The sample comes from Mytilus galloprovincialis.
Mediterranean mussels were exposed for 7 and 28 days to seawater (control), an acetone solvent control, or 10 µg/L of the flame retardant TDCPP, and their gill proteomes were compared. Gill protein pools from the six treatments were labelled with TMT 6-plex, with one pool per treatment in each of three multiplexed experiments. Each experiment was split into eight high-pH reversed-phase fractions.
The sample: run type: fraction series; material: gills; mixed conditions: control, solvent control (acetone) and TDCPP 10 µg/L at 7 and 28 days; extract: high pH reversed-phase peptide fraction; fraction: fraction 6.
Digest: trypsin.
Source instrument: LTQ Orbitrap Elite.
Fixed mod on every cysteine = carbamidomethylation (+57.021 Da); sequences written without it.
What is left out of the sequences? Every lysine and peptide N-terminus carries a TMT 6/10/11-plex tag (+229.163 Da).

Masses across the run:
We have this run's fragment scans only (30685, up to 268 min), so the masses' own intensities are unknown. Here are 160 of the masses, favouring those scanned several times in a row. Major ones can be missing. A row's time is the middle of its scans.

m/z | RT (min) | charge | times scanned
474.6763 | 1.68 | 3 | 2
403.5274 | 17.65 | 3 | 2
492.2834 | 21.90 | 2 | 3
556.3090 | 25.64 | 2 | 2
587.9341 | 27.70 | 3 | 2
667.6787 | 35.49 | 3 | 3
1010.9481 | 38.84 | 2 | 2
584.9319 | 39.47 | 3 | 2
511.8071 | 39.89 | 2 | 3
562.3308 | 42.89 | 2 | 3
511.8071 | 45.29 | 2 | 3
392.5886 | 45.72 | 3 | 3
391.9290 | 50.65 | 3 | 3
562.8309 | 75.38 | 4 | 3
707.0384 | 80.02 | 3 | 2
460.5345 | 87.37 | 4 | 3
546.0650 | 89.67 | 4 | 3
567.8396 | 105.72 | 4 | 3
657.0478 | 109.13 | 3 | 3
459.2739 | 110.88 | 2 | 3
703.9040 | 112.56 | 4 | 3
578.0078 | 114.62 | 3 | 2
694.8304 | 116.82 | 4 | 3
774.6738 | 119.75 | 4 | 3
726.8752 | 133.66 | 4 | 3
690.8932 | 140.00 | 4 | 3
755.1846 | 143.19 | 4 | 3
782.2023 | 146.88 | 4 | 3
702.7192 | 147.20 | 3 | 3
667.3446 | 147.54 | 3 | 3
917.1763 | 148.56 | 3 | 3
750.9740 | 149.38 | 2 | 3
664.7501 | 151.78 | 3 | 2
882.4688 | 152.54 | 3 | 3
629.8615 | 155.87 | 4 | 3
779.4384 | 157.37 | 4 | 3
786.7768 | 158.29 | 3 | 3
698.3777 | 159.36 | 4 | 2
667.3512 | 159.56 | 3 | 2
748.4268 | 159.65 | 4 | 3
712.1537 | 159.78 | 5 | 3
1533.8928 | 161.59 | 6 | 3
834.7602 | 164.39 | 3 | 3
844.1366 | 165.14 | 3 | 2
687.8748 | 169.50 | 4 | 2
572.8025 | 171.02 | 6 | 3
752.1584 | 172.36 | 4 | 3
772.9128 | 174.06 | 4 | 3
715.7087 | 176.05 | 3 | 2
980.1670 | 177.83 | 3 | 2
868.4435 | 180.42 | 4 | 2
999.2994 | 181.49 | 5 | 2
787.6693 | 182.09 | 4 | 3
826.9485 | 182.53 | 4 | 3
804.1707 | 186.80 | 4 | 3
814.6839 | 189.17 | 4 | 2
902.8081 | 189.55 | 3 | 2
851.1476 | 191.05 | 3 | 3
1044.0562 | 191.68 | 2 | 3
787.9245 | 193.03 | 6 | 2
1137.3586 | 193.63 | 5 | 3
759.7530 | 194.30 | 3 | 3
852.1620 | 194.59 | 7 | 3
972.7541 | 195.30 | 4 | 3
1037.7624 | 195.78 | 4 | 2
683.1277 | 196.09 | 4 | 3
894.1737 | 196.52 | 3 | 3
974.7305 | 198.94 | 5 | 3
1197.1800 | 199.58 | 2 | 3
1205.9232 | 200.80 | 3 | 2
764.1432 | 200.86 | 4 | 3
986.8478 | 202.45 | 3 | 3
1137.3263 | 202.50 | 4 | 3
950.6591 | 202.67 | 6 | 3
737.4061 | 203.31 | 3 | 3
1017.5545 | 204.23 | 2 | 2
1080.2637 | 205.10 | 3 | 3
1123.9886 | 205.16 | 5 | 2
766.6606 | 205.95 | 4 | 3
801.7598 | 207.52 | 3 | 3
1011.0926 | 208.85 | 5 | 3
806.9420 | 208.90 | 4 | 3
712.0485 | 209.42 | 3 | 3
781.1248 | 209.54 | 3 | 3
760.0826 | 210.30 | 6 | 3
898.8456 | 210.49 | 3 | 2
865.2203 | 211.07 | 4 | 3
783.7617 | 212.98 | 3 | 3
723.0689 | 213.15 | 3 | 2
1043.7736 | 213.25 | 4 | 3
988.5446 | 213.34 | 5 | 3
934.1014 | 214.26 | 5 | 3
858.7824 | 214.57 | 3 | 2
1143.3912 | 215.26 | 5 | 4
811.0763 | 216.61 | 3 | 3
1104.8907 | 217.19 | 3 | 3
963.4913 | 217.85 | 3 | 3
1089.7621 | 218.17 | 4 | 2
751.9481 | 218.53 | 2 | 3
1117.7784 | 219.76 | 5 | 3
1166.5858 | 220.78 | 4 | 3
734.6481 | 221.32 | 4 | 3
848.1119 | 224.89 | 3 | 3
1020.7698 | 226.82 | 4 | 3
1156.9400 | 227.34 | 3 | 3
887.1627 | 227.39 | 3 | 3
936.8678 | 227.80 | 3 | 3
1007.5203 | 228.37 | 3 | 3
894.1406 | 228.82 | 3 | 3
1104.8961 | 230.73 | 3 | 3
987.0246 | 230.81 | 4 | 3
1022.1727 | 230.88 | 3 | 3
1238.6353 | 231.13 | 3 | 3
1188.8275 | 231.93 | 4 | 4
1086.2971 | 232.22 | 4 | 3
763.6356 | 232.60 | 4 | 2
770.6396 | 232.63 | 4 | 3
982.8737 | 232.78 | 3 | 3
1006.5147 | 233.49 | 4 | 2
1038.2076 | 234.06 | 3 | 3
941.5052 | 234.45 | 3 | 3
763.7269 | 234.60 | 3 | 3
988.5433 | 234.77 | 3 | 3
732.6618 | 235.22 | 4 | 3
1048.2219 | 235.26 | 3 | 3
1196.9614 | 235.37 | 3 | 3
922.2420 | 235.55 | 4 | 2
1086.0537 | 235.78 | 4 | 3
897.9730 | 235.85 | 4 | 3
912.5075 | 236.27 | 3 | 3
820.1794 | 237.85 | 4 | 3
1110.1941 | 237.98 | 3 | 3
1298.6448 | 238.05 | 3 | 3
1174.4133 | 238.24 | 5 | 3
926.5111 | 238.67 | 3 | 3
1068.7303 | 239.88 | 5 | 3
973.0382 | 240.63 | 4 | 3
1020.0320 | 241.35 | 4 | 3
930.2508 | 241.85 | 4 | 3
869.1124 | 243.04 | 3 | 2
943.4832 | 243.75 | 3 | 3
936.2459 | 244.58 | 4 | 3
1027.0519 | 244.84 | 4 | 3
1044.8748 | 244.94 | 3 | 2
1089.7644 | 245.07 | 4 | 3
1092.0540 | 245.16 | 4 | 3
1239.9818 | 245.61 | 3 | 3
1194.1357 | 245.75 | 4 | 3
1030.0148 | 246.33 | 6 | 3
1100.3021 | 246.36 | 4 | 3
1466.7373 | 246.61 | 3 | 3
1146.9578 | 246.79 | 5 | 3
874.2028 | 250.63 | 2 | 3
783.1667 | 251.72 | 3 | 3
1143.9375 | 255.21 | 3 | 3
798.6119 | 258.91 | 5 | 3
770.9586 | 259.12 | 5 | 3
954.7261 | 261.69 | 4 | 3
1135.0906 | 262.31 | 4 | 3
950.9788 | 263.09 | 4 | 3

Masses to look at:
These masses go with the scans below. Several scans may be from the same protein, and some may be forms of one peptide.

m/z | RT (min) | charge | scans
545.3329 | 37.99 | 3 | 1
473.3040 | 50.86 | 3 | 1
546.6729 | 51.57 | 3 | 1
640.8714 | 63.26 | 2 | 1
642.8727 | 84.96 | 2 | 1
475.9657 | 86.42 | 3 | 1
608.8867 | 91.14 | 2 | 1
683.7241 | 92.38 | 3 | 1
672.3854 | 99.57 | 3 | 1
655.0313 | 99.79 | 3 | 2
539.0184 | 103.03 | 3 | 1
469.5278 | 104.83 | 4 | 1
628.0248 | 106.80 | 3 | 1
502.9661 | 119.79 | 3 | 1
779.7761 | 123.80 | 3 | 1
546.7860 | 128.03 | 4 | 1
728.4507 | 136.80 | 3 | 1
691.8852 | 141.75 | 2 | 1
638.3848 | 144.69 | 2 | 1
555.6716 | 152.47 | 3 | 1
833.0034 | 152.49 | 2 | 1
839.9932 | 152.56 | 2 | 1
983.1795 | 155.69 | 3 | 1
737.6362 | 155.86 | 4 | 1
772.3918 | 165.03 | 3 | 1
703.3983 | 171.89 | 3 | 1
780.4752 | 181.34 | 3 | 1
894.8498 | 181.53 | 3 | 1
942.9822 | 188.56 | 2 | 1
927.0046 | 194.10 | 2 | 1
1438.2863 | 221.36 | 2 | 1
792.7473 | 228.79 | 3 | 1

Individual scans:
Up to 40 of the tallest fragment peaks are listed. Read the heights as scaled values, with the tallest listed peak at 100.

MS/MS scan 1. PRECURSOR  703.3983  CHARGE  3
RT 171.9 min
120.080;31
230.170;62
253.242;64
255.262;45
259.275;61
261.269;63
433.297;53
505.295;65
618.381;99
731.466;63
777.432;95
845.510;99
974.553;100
Interpreted peaks:
433.297	y2 +GK
777.432	y5 +SEQ
505.295	b2 +FQ
618.381	b3 +I
731.466	b4 +I
845.510	b5 +N
974.553	b6 +E
120.080	Imm-F
230.170	whole tag
Best match: FQIINEPFISEQGK - very high, 99%

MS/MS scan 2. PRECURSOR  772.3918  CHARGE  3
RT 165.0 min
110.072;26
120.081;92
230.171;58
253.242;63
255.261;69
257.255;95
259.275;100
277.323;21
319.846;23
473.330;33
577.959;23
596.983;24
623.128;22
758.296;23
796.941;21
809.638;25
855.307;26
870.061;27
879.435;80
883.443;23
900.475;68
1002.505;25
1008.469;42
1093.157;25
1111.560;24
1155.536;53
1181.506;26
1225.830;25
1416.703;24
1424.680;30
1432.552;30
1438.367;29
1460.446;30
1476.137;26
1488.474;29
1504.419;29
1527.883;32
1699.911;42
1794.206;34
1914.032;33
Interpreted peaks:
879.435	y8
1008.469	y9 +E
1155.536	y10 +F
900.475	b6
883.443	b6-17
120.081	Imm-F
230.171	whole tag
Best match: GRDVQDFLFESFATNPSR - low, 60%

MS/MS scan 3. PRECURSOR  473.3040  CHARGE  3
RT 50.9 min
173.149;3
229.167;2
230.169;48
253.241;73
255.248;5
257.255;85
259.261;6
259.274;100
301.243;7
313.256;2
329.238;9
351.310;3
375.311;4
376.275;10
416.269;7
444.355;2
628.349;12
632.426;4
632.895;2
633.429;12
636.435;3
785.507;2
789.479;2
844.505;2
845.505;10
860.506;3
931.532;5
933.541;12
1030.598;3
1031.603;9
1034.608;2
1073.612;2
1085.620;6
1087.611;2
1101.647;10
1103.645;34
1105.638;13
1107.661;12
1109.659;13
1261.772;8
Interpreted peaks:
376.275	y1 +K
329.238	b1 +V
416.269	b2 +S
628.349	b4 +PD
301.243	a1
230.169	whole tag
Best match: VSPDGKK - low, 60%

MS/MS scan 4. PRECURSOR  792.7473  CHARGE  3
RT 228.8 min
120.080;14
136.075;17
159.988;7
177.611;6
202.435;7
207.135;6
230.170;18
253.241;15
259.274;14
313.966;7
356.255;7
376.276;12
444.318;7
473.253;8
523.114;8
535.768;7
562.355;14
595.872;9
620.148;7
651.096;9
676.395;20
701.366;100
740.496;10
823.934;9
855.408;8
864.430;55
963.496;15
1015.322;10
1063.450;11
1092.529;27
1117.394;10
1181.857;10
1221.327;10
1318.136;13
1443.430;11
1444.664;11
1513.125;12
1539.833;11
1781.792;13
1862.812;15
Interpreted peaks:
376.276	y1 +K
562.355	y2 +W
676.395	y3 +N
473.253	b3 +DGA
701.366	b5 +ID
864.430	b6 +Y
963.496	b7 +V
1092.529	b8 +E
120.080	Imm-F
136.075	Imm-Y
230.170	whole tag
Best match: DGAIDYVEFSNFLNWK - very high, 99%

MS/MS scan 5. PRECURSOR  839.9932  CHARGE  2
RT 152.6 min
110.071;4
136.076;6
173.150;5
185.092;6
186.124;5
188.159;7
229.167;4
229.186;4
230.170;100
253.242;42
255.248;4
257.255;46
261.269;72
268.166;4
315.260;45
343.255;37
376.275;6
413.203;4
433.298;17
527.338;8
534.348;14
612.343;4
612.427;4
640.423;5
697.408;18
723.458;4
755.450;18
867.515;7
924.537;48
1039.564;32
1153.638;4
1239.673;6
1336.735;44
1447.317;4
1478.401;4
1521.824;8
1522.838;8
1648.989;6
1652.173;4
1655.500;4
Interpreted peaks:
376.275	y1 +K
433.298	y2 +G
534.348	y3 +T
697.408	y4 +Y
867.515	y6 +GI
924.537	y7 +G
1039.564	y8 +N(+0.98)
1239.673	y10 +SL
1336.735	y11 +P
343.255	b1 +L
527.338	b3 +PS
640.423	b4 +L
755.450	b5 +N(+0.98)
315.260	a1
612.427	a4
185.092	internal PS
413.203	internal PSLN(+0.98)
136.076	Imm-Y
230.170	whole tag
Best match: LPSLN(+0.98)GGIYTGK - very high, 99%

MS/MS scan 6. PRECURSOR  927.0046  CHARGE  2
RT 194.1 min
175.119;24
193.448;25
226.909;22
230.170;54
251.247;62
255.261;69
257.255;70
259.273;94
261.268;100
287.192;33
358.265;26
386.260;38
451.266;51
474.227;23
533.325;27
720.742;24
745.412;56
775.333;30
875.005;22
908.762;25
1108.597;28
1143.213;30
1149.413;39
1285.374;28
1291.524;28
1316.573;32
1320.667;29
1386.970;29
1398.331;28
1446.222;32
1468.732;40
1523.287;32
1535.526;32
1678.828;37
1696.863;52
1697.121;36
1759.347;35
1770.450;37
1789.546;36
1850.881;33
Interpreted peaks:
175.119	y1 +R
451.266	y3 +YL
1108.597	y10
1320.667	y12 +PD
287.192	b1 +G
386.260	b2 +V
533.325	b3 +F
745.412	b5 +PD
358.265	a2
230.170	whole tag
Best match: GVFPDLLATSGDYLR - high, 90%

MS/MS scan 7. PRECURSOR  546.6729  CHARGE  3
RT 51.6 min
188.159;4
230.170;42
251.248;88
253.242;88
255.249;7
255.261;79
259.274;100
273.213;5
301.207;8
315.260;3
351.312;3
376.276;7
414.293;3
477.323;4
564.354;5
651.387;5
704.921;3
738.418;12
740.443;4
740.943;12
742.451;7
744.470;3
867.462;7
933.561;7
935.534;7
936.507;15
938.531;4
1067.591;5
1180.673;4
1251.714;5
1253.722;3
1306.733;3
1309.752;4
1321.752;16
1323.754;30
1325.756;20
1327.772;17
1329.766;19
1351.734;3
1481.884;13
Interpreted peaks:
376.276	y1 +K
477.323	y2 +T
564.354	y3 +S
651.387	y4 +S
738.418	y5 +S
867.462	y6 +E
301.207	b1 +A
414.293	b2 +L
273.213	a1
230.170	whole tag
Best match: ALKESSSTK - high, 90%

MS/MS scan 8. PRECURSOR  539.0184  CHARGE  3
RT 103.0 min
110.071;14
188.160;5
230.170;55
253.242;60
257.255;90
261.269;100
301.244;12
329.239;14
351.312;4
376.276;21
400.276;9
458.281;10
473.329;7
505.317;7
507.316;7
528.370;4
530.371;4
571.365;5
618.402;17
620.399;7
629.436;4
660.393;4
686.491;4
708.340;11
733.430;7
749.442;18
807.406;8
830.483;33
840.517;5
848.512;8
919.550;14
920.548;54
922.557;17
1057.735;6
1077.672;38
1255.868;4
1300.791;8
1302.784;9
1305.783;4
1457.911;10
Interpreted peaks:
376.276	y1 +K
505.317	y2 +E
618.402	y3 +I
733.430	y4 +D
830.483	y5 +P
329.239	b1 +V
686.491	b2 +K
301.244	a1
230.170	whole tag
Best match: VKVPDIEK - very high, 99%

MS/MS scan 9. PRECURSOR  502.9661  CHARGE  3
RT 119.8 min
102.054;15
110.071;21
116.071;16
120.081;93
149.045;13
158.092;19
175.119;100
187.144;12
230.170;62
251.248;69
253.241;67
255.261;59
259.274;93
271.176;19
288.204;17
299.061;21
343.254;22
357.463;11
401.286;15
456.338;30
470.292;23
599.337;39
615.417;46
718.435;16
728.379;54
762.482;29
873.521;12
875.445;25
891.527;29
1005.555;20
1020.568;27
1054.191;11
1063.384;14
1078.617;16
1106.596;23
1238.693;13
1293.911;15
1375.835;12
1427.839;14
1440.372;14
Interpreted peaks:
175.119	y1 +R
288.204	y2 +I
401.286	y3 +L
615.417	y5 +LT
762.482	y6 +F
891.527	y7 +E
1020.568	y8 +E
1005.555	b6
1106.596	b7 +T
158.092	y1-17
271.176	y2-17
873.521	y7-18
470.292	b2-17
599.337	b3-17
728.379	b4-17
875.445	b5-17
102.054	Imm-E
120.081	Imm-F
230.170	whole tag
Best match: TREEFLTLIR - very high, 99%

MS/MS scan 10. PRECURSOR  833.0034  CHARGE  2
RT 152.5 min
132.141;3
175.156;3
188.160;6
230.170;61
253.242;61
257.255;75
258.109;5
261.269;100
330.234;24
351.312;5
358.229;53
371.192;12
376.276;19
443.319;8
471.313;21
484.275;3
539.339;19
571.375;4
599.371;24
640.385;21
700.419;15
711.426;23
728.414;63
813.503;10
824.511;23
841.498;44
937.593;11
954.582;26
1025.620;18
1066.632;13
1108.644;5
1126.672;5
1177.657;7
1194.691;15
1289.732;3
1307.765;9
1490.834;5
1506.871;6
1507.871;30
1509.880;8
Interpreted peaks:
376.276	y1 +K
539.339	y2 +Y
640.385	y3 +T
711.426	y4 +A
824.511	y5 +I
937.593	y6 +I
1066.632	y7 +E
1194.691	y8 +Q
358.229	b1 +Q
471.313	b2 +I
599.371	b3 +Q
728.414	b4 +E
841.498	b5 +I
954.582	b6 +I
1025.620	b7 +A
1126.672	b8 +T
1289.732	b9 +Y
1177.657	y8-17
330.234	a1
443.319	a2
571.375	a3
700.419	a4
813.503	a5
258.109	internal QE
371.192	internal IQE
484.275	internal IQEI
230.170	whole tag
Best match: QIQEIIATYK - very high, 99%

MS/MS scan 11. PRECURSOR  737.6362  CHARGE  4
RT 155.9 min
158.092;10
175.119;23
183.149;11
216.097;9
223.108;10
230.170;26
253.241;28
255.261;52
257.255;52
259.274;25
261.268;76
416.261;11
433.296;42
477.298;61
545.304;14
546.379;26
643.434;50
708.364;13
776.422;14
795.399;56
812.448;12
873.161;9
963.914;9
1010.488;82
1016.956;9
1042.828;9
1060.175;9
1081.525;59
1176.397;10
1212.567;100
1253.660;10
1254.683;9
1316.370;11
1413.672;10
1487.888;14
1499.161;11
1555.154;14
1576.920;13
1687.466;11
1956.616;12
Interpreted peaks:
175.119	y1 +R
416.261	y3 +QL
545.304	y4 +E
708.364	y5 +Y
795.399	y6 +S
1010.488	y8 +SQ
1081.525	y9 +A
1212.567	y10 +M
776.422	b10^2+
158.092	y1-17
230.170	whole tag
Best match: KLGTDESTFNAIMASQSYEQLR - high, 90%

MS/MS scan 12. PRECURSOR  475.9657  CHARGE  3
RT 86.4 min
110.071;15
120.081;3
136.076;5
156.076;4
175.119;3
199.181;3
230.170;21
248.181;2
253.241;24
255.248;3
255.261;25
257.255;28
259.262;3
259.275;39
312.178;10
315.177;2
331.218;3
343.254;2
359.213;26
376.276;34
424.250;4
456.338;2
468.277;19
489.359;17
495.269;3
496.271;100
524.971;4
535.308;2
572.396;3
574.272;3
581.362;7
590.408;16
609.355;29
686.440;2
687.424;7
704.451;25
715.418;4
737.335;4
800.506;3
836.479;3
Interpreted peaks:
376.276	y1 +K
489.359	y2 +L
590.408	y3 +T
704.451	y4 +N
359.213	b1 +E
496.271	b2 +H
609.355	b3 +L
836.479	b5 +IN
572.396	y3-18
686.440	y4-18
687.424	y4-17
800.506	y5-17
331.218	a1
468.277	a2
581.362	a3
110.071	Imm-H
230.170	whole tag
Best match: EHLINTLK - very high, 98%

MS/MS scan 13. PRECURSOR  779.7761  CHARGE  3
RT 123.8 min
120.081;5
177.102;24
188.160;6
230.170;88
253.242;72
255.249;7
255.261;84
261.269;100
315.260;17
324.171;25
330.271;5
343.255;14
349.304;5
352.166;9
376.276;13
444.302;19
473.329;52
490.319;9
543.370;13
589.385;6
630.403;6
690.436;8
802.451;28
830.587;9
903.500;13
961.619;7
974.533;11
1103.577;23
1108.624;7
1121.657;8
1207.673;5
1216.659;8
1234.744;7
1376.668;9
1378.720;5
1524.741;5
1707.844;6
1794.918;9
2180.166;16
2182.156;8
Interpreted peaks:
376.276	y1 +K
473.329	y2 +P
830.587	y3 +K
961.619	y4 +M
1121.657	y5 +C
1234.744	y6 +L
343.255	b1 +L
444.302	b2 +T
543.370	b3 +V
630.403	b4 +S
802.451	b6 +GD
903.500	b7 +T
974.533	b8 +A
1103.577	b9 +E
1216.659	b10 +L
315.260	a1
230.170	whole tag
Best match: LTVSGDTAELCMKPK - very high, 99%

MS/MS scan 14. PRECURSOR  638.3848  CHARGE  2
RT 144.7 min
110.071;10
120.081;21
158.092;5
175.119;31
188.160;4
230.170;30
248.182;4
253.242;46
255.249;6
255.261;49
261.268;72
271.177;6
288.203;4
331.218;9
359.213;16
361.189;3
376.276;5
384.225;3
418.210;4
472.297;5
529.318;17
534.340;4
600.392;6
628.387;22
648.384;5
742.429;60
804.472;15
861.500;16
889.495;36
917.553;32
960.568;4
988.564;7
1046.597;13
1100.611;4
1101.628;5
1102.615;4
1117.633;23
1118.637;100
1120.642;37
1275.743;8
Interpreted peaks:
175.119	y1 +R
288.203	y2 +L
534.340	y4 +FV
648.384	y5 +N
804.472	y7 +GV
917.553	y8 +I
359.213	b1 +E
472.297	b2 +I
529.318	b3 +G
628.387	b4 +V
742.429	b5 +N
889.495	b6 +F
988.564	b7 +V
158.092	y1-17
271.177	y2-17
331.218	a1
600.392	a4
861.500	a6
960.568	a7
361.189	internal VNF
384.225	internal IGVN
418.210	internal GVNF
120.081	Imm-F
230.170	whole tag
Best match: EIGVNFVLR - very high, 99%

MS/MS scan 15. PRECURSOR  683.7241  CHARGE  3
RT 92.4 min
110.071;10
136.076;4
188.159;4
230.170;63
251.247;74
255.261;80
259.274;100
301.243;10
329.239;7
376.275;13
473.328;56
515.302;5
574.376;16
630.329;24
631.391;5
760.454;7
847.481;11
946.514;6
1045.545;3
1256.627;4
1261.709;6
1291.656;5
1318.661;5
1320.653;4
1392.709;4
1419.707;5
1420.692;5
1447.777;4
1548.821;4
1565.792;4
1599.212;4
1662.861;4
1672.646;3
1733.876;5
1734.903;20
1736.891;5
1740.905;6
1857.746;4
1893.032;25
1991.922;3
Interpreted peaks:
376.275	y1 +K
473.328	y2 +P
574.376	y3 +T
760.454	y4 +W
847.481	y5 +S
329.239	b1 +V
515.302	b3 +GE
630.329	b4 +D
1045.545	y7-17
301.243	a1
230.170	whole tag
Best match: VGEDKNTSWTPK - very high, 99%

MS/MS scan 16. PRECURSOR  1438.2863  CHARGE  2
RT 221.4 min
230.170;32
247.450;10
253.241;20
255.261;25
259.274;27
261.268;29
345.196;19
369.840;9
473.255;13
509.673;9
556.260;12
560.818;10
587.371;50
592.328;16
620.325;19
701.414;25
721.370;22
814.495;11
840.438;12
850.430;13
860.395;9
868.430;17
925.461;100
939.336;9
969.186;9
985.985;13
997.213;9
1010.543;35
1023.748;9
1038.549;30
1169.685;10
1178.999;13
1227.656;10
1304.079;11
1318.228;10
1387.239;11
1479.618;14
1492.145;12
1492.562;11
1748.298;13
Interpreted peaks:
587.371	y3 +PNK
701.414	y4 +N
814.495	y5 +I
1169.685	y10
345.196	b1 +D
473.255	b2 +Q
620.325	b3 +F
721.370	b4 +T
925.461	b6 +FG
1038.549	b7 +I
850.430	b5-18
592.328	a3
1010.543	a7
556.260	internal PTELD
230.170	whole tag
Best match: DQFTFGIPTELDIGAGGLINPNK - very high, 99%

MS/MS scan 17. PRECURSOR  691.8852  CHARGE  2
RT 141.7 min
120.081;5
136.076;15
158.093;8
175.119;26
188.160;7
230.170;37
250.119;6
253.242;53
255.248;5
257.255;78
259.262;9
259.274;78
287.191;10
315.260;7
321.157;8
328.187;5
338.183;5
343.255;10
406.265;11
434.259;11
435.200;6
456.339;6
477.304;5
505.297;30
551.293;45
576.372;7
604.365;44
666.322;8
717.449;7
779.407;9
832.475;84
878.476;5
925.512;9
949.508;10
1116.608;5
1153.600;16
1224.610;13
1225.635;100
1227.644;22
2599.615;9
Interpreted peaks:
175.119	y1 +R
338.183	y2 +Y
551.293	y4 +VN
666.322	y5 +D
779.407	y6 +L
878.476	y7 +V
949.508	y8 +A
287.191	b1 +G
434.259	b2 +F
505.297	b3 +A
604.365	b4 +V
717.449	b5 +L
832.475	b6 +D
158.093	y1-17
321.157	y2-17
435.200	y3-17
406.265	a2
477.304	a3
576.372	a4
328.187	internal VLD
120.081	Imm-F
136.076	Imm-Y
230.170	whole tag
Best match: GFAVLDVNYR - very high, 99%

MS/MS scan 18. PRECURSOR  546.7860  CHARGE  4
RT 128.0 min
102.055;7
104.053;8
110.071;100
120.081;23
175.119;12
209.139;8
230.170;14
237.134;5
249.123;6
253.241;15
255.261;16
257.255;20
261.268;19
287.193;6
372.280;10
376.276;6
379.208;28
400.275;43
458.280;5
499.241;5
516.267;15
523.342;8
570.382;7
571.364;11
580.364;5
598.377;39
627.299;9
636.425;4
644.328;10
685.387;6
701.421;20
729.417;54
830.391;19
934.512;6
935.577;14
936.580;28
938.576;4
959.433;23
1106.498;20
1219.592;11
Interpreted peaks:
175.119	y1 +R
379.208	y3 +GF
516.267	y4 +H
644.328	y5 +Q
830.391	y7 +GE
959.433	y8 +E
1106.498	y9 +F
1219.592	y10 +L
287.193	b1 +G
400.275	b2 +I
598.377	b4 +PT
729.417	b5 +M
499.241	y4-17
627.299	y5-17
580.364	b4-18
372.280	a2
570.382	a4
701.421	a5
209.139	internal HV-28
237.134	internal HV
102.055	Imm-E
104.053	Imm-M
110.071	Imm-H
120.081	Imm-F
230.170	whole tag
Best match: GIPTMHVLFEGEQHGFR - very high, 99%

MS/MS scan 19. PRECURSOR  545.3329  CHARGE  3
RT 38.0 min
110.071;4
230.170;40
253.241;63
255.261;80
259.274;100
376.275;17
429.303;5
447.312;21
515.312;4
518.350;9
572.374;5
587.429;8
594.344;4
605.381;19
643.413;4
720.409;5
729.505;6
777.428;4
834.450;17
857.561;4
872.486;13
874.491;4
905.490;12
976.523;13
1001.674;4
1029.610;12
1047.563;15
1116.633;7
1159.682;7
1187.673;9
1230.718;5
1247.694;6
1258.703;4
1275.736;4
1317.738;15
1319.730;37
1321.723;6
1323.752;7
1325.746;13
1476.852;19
Interpreted peaks:
376.275	y1 +K
447.312	y2 +A
518.350	y3 +A
605.381	y4 +S
720.409	y5 +D
777.428	y6 +G
834.450	y7 +G
905.490	y8 +A
976.523	y9 +A
1047.563	y10 +A
587.429	b1 +K
729.505	b3 +AA
857.561	b5 +AG
1029.610	b7 +GD
515.312	b7^2+
1116.633	b8 +S
1187.673	b9 +A
594.344	b9^2+
1258.703	b10 +A
429.303	y2-18
1159.682	a9
1230.718	a10
230.170	whole tag
Best match: KAAAGGDSAAK - very high, 99%

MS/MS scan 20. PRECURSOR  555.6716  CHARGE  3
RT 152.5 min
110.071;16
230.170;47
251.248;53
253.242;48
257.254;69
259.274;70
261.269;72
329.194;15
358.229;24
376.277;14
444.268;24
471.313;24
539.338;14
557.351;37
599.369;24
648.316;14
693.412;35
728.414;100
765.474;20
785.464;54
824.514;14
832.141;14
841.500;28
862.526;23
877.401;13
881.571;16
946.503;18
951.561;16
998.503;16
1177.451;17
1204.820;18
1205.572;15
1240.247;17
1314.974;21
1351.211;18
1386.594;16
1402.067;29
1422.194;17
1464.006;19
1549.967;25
Same neutral mass as scan 10, in a different charge state and at about the same time. The peaks in common include that scan's b1, b2, b3, b4, b5, y1, y2 and y5.
Interpreted peaks:
376.277	y1 +K
539.338	y2 +Y
824.514	y5 +IAT
358.229	b1 +Q
471.313	b2 +I
599.369	b3 +Q
728.414	b4 +E
841.500	b5 +I
693.412	y4-18
230.170	whole tag
Best match: QIQEIIATYK - very high, 99%

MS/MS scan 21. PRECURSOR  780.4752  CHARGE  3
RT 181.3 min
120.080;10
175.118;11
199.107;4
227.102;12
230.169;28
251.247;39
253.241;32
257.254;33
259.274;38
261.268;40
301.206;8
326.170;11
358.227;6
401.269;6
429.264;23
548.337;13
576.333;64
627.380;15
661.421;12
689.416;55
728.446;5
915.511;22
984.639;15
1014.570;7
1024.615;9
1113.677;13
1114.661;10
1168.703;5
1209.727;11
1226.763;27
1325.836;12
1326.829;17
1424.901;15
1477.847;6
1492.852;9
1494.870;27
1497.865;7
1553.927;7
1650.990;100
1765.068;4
Interpreted peaks:
175.118	y1 +R
627.380	y5
984.639	y6 +K
1113.677	y7 +E
1226.763	y8 +L
1325.836	y9 +V
1424.901	y10 +V
1553.927	y11 +E
1650.990	y12 +P
301.206	b1 +A
358.227	b2 +G
429.264	b3 +A
576.333	b4 +F
689.416	b5 +I
915.511	b7 +PE
1014.570	b8 +V
548.337	y7-18^2+
1209.727	y8-17
401.269	a3
661.421	a5
199.107	internal PE-28
227.102	internal PE
326.170	internal PEV
120.080	Imm-F
230.169	whole tag
1326.829	y9 M+1
Best match: AGAFIPEVVLEKPELIR - very high, 99%

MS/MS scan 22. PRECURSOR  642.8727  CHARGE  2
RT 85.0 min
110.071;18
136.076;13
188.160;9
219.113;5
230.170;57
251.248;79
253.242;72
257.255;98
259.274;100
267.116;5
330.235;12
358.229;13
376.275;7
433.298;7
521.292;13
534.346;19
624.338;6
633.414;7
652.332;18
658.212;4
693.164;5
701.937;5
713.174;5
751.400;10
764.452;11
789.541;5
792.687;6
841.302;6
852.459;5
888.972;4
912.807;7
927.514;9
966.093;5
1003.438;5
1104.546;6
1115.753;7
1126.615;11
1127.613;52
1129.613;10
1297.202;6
Interpreted peaks:
376.275	y1 +K
433.298	y2 +G
534.346	y3 +T
633.414	y4 +V
764.452	y5 +M
927.514	y6 +Y
358.229	b1 +Q
521.292	b2 +Y
652.332	b3 +M
751.400	b4 +V
330.235	a1
624.338	a3
136.076	Imm-Y
230.170	whole tag
Best match: QYMVTGK - very high, 99%

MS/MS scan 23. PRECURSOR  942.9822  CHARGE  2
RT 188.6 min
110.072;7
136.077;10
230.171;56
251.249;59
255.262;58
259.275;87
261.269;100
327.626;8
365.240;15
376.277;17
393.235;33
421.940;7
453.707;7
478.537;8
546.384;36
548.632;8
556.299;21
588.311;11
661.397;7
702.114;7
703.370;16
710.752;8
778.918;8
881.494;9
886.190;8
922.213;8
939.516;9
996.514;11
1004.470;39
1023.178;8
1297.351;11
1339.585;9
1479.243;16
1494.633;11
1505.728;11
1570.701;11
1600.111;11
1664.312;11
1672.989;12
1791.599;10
Interpreted peaks:
376.277	y1 +K
546.384	y3 +GL
881.494	y6 +YGN(+0.98)
996.514	y7 +D
393.235	b1 +Y
556.299	b2 +Y
703.370	b3 +F
1004.470	b5 +WD
1339.585	b8 +YGN(+0.98)
365.240	a1
136.077	Imm-Y
230.171	whole tag
Best match: YYFWDYGN(+0.98)GLK - very high, 98%

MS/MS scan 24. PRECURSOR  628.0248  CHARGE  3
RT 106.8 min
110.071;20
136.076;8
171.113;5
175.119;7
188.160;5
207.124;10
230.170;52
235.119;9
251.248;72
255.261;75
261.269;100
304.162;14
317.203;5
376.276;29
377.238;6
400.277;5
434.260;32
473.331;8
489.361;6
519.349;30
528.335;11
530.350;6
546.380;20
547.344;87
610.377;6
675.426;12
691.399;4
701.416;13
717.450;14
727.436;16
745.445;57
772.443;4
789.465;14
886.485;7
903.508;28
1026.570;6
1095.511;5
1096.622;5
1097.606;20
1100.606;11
Interpreted peaks:
376.276	y1 +K
489.361	y2 +I
546.380	y3 +G
675.426	y4 +E
789.465	y5 +N
903.508	y6 +N
377.238	b1 +F
434.260	b2 +G
547.344	b3 +I
745.445	b5 +PT
772.443	y5-17
886.485	y6-17
727.436	b5-18
519.349	a3
717.450	a5
171.113	internal GI
207.124	internal PH-28
235.119	internal PH
110.071	Imm-H
230.170	whole tag
Best match: FGIPTPHNNEGIK - very high, 99%

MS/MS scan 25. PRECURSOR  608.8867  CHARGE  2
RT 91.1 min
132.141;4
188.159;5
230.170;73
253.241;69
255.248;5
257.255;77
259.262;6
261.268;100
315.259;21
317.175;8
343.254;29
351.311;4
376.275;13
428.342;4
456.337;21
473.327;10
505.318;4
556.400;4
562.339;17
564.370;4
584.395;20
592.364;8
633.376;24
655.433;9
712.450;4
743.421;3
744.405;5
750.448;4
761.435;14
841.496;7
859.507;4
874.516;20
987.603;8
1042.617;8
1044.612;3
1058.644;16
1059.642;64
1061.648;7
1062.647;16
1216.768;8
Interpreted peaks:
376.275	y1 +K
505.318	y2 +E
562.339	y3 +G
633.376	y4 +A
761.435	y5 +Q
874.516	y6 +L
343.254	b1 +L
456.337	b2 +L
584.395	b3 +Q
655.433	b4 +A
712.450	b5 +G
841.496	b6 +E
743.421	y5-18
744.405	y5-17
315.259	a1
428.342	a2
556.400	a3
1216.768	precursor
230.170	whole tag
Best match: LLQAGEK - very high, 99%

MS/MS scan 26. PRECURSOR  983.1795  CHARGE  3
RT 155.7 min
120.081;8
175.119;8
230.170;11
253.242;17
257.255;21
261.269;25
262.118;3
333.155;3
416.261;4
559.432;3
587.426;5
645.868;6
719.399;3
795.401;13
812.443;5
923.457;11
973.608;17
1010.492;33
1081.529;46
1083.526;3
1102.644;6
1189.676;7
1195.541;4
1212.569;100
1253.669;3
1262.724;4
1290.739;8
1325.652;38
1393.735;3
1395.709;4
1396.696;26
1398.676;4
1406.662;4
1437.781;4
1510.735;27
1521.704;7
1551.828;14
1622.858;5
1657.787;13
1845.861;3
Same neutral mass as scan 11, at another charge and at about the same time. The peaks in common include scan 11's y1, y3, y6, y8, y9 and y10.
Interpreted peaks:
175.119	y1 +R
416.261	y3 +QL
795.401	y6 +SYE
923.457	y7 +Q
1010.492	y8 +S
1081.529	y9 +A
1212.569	y10 +M
1325.652	y11 +I
1396.696	y12 +A
1510.735	y13 +N
1657.787	y14 +F
1845.861	y16 +ST
587.426	b1 +K
973.608	b5
1102.644	b6 +E
1189.676	b7 +S
1290.739	b8 +T
645.868	b8^2+
1437.781	b9 +F
719.399	b9^2+
1551.828	b10 +N
1622.858	b11 +A
1195.541	y10-17
559.432	a1
262.118	internal FN
333.155	internal FNA
120.081	Imm-F
230.170	whole tag
Best match: KLGTDESTFNAIMASQSYEQLR - very high, 99%

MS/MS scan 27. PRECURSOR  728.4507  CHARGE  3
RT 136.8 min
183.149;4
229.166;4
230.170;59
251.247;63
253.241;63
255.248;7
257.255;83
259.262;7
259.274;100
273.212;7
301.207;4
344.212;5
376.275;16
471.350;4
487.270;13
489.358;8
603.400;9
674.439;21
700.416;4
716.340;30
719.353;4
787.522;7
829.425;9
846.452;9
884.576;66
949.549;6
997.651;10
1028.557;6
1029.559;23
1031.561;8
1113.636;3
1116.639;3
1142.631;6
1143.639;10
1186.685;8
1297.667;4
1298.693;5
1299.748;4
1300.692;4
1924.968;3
Interpreted peaks:
376.275	y1 +K
489.358	y2 +L
603.400	y3 +N
674.439	y4 +A
787.522	y5 +I
884.576	y6 +P
997.651	y7 +I
301.207	b1 +A
487.270	b3 +AD
716.340	b5 +ND
829.425	b6 +I
1186.685	b7 +K
471.350	y2-18
273.212	a1
700.416	internal NDIK
230.170	whole tag
Best match: AADNDIKIPIANLK - very high, 99%

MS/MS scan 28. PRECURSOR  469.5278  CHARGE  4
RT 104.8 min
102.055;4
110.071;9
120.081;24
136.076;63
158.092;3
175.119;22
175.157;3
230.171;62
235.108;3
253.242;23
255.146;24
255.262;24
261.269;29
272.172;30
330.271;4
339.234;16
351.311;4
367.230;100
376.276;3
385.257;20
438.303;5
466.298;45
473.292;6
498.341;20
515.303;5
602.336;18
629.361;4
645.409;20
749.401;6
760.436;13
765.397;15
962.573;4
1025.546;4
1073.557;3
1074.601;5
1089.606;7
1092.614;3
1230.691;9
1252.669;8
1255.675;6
Interpreted peaks:
175.119	y1 +R
272.172	y2 +P
385.257	y3 +L
498.341	y4 +L
645.409	y5 +F
760.436	y6 +D
367.230	b1 +H
466.298	b2 +V
629.361	b3 +Y
1230.691	b6 +EKD
158.092	y1-17
255.146	y2-17
339.234	a1
438.303	a2
473.292	internal KD
602.336	internal EKD
749.401	internal EKDF
765.397	internal YEKD
102.055	Imm-E
110.071	Imm-H
120.081	Imm-F
136.076	Imm-Y
230.171	whole tag
Best match: HVYEKDFLLPR - very high, 99%

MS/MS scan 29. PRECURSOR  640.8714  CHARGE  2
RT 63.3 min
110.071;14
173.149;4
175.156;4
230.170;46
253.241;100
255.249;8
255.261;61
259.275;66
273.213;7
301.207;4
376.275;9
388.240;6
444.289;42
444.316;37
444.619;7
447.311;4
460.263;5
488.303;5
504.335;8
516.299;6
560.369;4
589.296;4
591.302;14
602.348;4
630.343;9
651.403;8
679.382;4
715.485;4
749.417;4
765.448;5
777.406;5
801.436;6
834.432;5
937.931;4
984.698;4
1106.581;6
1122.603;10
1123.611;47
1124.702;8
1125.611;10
Interpreted peaks:
376.275	y1 +K
447.311	y2 +A
504.335	y3 +G
651.403	y4 +F
765.448	y5 +N
301.207	b1 +A
388.240	b2 +S
516.299	b3 +Q
630.343	b4 +N
777.406	b5 +F
834.432	b6 +G
273.213	a1
488.303	a3
602.348	a4
749.417	a5
230.170	whole tag
Best match: ASQNFGAK - high, 90%

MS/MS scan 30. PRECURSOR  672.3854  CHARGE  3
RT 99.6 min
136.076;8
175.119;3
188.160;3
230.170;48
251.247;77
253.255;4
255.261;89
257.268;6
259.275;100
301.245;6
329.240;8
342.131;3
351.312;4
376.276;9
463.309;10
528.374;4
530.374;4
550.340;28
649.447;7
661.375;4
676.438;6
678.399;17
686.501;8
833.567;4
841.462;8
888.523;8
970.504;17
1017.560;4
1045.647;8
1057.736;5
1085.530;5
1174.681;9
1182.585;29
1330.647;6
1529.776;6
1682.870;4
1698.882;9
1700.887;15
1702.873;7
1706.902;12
Interpreted peaks:
376.276	y1 +K
463.309	y2 +S
550.340	y3 +S
678.399	y4 +Q
841.462	y5 +Y
970.504	y6 +E
1085.530	y7 +D
1182.585	y8 +P
329.240	b1 +V
686.501	b2 +K
833.567	b3 +F
1045.647	b5 +PD
1174.681	b6 +E
661.375	y4-17
301.245	a1
342.131	internal PDE
136.076	Imm-Y
230.170	whole tag
Best match: VKFPDEYQSSK - very high, 99%

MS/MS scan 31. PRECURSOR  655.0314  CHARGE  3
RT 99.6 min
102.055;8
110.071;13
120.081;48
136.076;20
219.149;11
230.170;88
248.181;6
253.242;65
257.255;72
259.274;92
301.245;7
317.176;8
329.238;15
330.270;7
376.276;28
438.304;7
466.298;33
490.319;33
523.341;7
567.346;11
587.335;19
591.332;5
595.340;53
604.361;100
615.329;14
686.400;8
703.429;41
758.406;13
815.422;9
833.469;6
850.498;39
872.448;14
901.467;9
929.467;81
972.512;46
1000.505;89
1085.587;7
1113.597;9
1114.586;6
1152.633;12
Interpreted peaks:
376.276	y1 +K
490.319	y2 +N
604.361	y3 +N
703.429	y4 +V
850.498	y5 +F
329.238	b1 +V
466.298	b2 +H
595.340	b3 +E
758.406	b4 +Y
815.422	b5 +G
872.448	b6 +G
929.467	b7 +G
1000.505	b8 +A
1113.597	b9 +I
587.335	y3-17
686.400	y4-17
833.469	y5-17
301.245	a1
438.304	a2
567.346	a3
901.467	a7
972.512	a8
1085.587	a9
102.055	Imm-E
110.071	Imm-H
120.081	Imm-F
136.076	Imm-Y
230.170	whole tag
Best match: VHEYGGGAIFVNNK - very high, 99%

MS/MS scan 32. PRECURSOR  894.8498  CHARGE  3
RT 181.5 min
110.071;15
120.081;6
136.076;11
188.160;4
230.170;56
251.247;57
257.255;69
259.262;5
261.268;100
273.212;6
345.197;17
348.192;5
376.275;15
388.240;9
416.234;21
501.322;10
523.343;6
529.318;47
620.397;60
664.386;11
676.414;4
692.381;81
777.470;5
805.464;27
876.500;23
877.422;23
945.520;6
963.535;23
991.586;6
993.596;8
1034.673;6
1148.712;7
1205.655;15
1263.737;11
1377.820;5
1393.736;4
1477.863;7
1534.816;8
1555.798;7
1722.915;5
Interpreted peaks:
376.275	y1 +K
523.343	y2 +F
620.397	y3 +P
1034.673	y5 +GK
1148.712	y6 +N
1263.737	y7 +D
1477.863	y9 +TL
345.197	b1 +D
416.234	b2 +A
529.318	b3 +L
692.381	b4 +Y
805.464	b5 +I
876.500	b6 +A
963.535	b7 +S
1205.655	b9 +LE
1534.816	b12 +TLD
945.520	b7-18
388.240	a2
501.322	a3
664.386	a4
777.470	a5
348.192	internal ALY
120.081	Imm-F
136.076	Imm-Y
230.170	whole tag
Best match: DALYIASLETLDNGKPFK - very high, 99%

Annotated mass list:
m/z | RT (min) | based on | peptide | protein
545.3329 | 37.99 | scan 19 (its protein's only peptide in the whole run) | KAAAGGDSAAK | Uncharacterized protein (A0A8B6FF45) (rests on one peptide)
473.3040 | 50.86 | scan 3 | VSPDGKK (uncertain) | Peptidase S9 prolyl oligopeptidase catalytic domain-containing protein (A0A8B6CZV8), if the peptide is right
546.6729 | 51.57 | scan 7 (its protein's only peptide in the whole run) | ALKESSSTK | DPY30 domain-containing protein (A0A8B6HE47) (rests on one peptide)
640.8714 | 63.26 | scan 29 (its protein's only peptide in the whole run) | ASQNFGAK | Antiviral helicase SKI2 (A0A8B6H8I8) (rests on one peptide)
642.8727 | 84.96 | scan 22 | QYMVTGK | Betaine-homocysteine S-methyltransferase (A0A8B6E202)
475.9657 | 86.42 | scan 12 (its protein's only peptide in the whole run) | EHLINTLK | glutaminyl-peptide cyclotransferase (A0A8B6DG82) (rests on one peptide)
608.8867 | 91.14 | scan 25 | LLQAGEK | Annexin (A0A8B6CAA6)
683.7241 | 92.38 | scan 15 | VGEDKNTSWTPK | Peptidase S9 prolyl oligopeptidase catalytic domain-containing protein (A0A8B6CZV8)
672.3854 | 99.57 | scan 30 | VKFPDEYQSSK | Signal peptidase complex subunit 3 (A0A8B6FDM2)
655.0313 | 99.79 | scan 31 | VHEYGGGAIFVNNK | Peptidase S9 prolyl oligopeptidase catalytic domain-containing protein (A0A8B6CZV8)
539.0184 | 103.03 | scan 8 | VKVPDIEK | Thioredoxin domain-containing protein (A0A8B6BLQ8)
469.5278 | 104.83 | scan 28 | HVYEKDFLLPR | EF-hand domain-containing protein (A0A8B6FRA0)
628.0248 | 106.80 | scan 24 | FGIPTPHNNEGIK | EF-hand domain-containing protein (A0A8B6FRA0)
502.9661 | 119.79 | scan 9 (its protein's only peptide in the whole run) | TREEFLTLIR | GTP cyclohydrolase 1 (A0A8B6EA72) (rests on one peptide)
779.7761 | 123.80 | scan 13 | LTVSGDTAELCMKPK | EF-hand domain-containing protein (A0A8B6FRA0)
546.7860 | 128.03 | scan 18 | GIPTMHVLFEGEQHGFR | Peptidase S9 prolyl oligopeptidase catalytic domain-containing protein (A0A8B6CZV8)
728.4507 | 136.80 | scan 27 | AADNDIKIPIANLK | Peptidase S9 prolyl oligopeptidase catalytic domain-containing protein (A0A8B6CZV8)
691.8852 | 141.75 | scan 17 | GFAVLDVNYR | Peptidase S9 prolyl oligopeptidase catalytic domain-containing protein (A0A8B6CZV8)
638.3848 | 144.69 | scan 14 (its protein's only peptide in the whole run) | EIGVNFVLR | Lipocalin/cytosolic fatty-acid binding domain-containing protein (A0A8B6F9U2) (rests on one peptide)
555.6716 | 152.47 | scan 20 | QIQEIIATYK | a variant or close relative of Annexin (A0A8B6CAA6)
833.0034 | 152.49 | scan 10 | QIQEIIATYK | a variant or close relative of Annexin (A0A8B6CAA6)
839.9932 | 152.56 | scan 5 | LPSLN(+0.98)GGIYTGK | EF-hand domain-containing protein (A0A8B6FRA0)
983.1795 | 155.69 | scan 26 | KLGTDESTFNAIMASQSYEQLR | Annexin (A0A8B6CAA6)
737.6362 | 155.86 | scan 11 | KLGTDESTFNAIMASQSYEQLR | Annexin (A0A8B6CAA6)
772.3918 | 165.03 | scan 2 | GRDVQDFLFESFATNPSR (uncertain) | Thioredoxin domain-containing protein (A0A8B6BLQ8), if the peptide is right
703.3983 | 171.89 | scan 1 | FQIINEPFISEQGK | Chromodomain-helicase-DNA-binding protein 4 (A0A8B6G4I7)
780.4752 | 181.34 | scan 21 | AGAFIPEVVLEKPELIR | Betaine-homocysteine S-methyltransferase (A0A8B6E202)
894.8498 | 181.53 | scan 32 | DALYIASLETLDNGKPFK | Omega-crystallin (A0A8B6GKQ4)
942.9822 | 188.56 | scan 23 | YYFWDYGN(+0.98)GLK | Signal peptidase complex subunit 3 (A0A8B6FDM2)
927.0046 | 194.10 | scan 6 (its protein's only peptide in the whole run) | GVFPDLLATSGDYLR | DDB1- and CUL4-associated factor 7 (A0A8B6GBR8) (rests on one peptide)
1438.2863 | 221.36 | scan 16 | DQFTFGIPTELDIGAGGLINPNK | EF-hand domain-containing protein (A0A8B6FRA0)
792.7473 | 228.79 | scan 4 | DGAIDYVEFSNFLNWK | EF-hand domain-containing protein (A0A8B6FRA0)

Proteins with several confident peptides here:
- Scans 4, 5, 13, 16, 24 and 28: 6 peptides of EF-hand domain-containing protein (MGAL_10B085288, A0A8B6FRA0). These scans cover residues 9-20, 34-48, 151-173, 217-229, 383-398 and 516-526 of its 589 residues.
- Scans 10, 11, 20, 25 and 26: 3 peptides of Annexin (MGAL_10B077544, A0A8B6CAA6) or of its close relatives.
- Scans 15, 17, 18, 27 and 31: 5 peptides of Peptidase S9 prolyl oligopeptidase catalytic domain-containing protein (MGAL_10B015436, A0A8B6CZV8). These scans cover residues 93-104, 112-125, 475-484, 634-650 and 674-687 of its 687 residues. Scan 3 may belong here too.
- Scans 21 and 22: 2 peptides of Betaine-homocysteine S-methyltransferase (MGAL_10B076856, A0A8B6E202). These scans cover residues 34-50 and 344-350 of its 353 residues.
- Scans 23 and 30: 2 peptides of Signal peptidase complex subunit 3 (MGAL_10B076934, A0A8B6FDM2). These scans cover residues 127-137 and 168-178 of its 179 residues.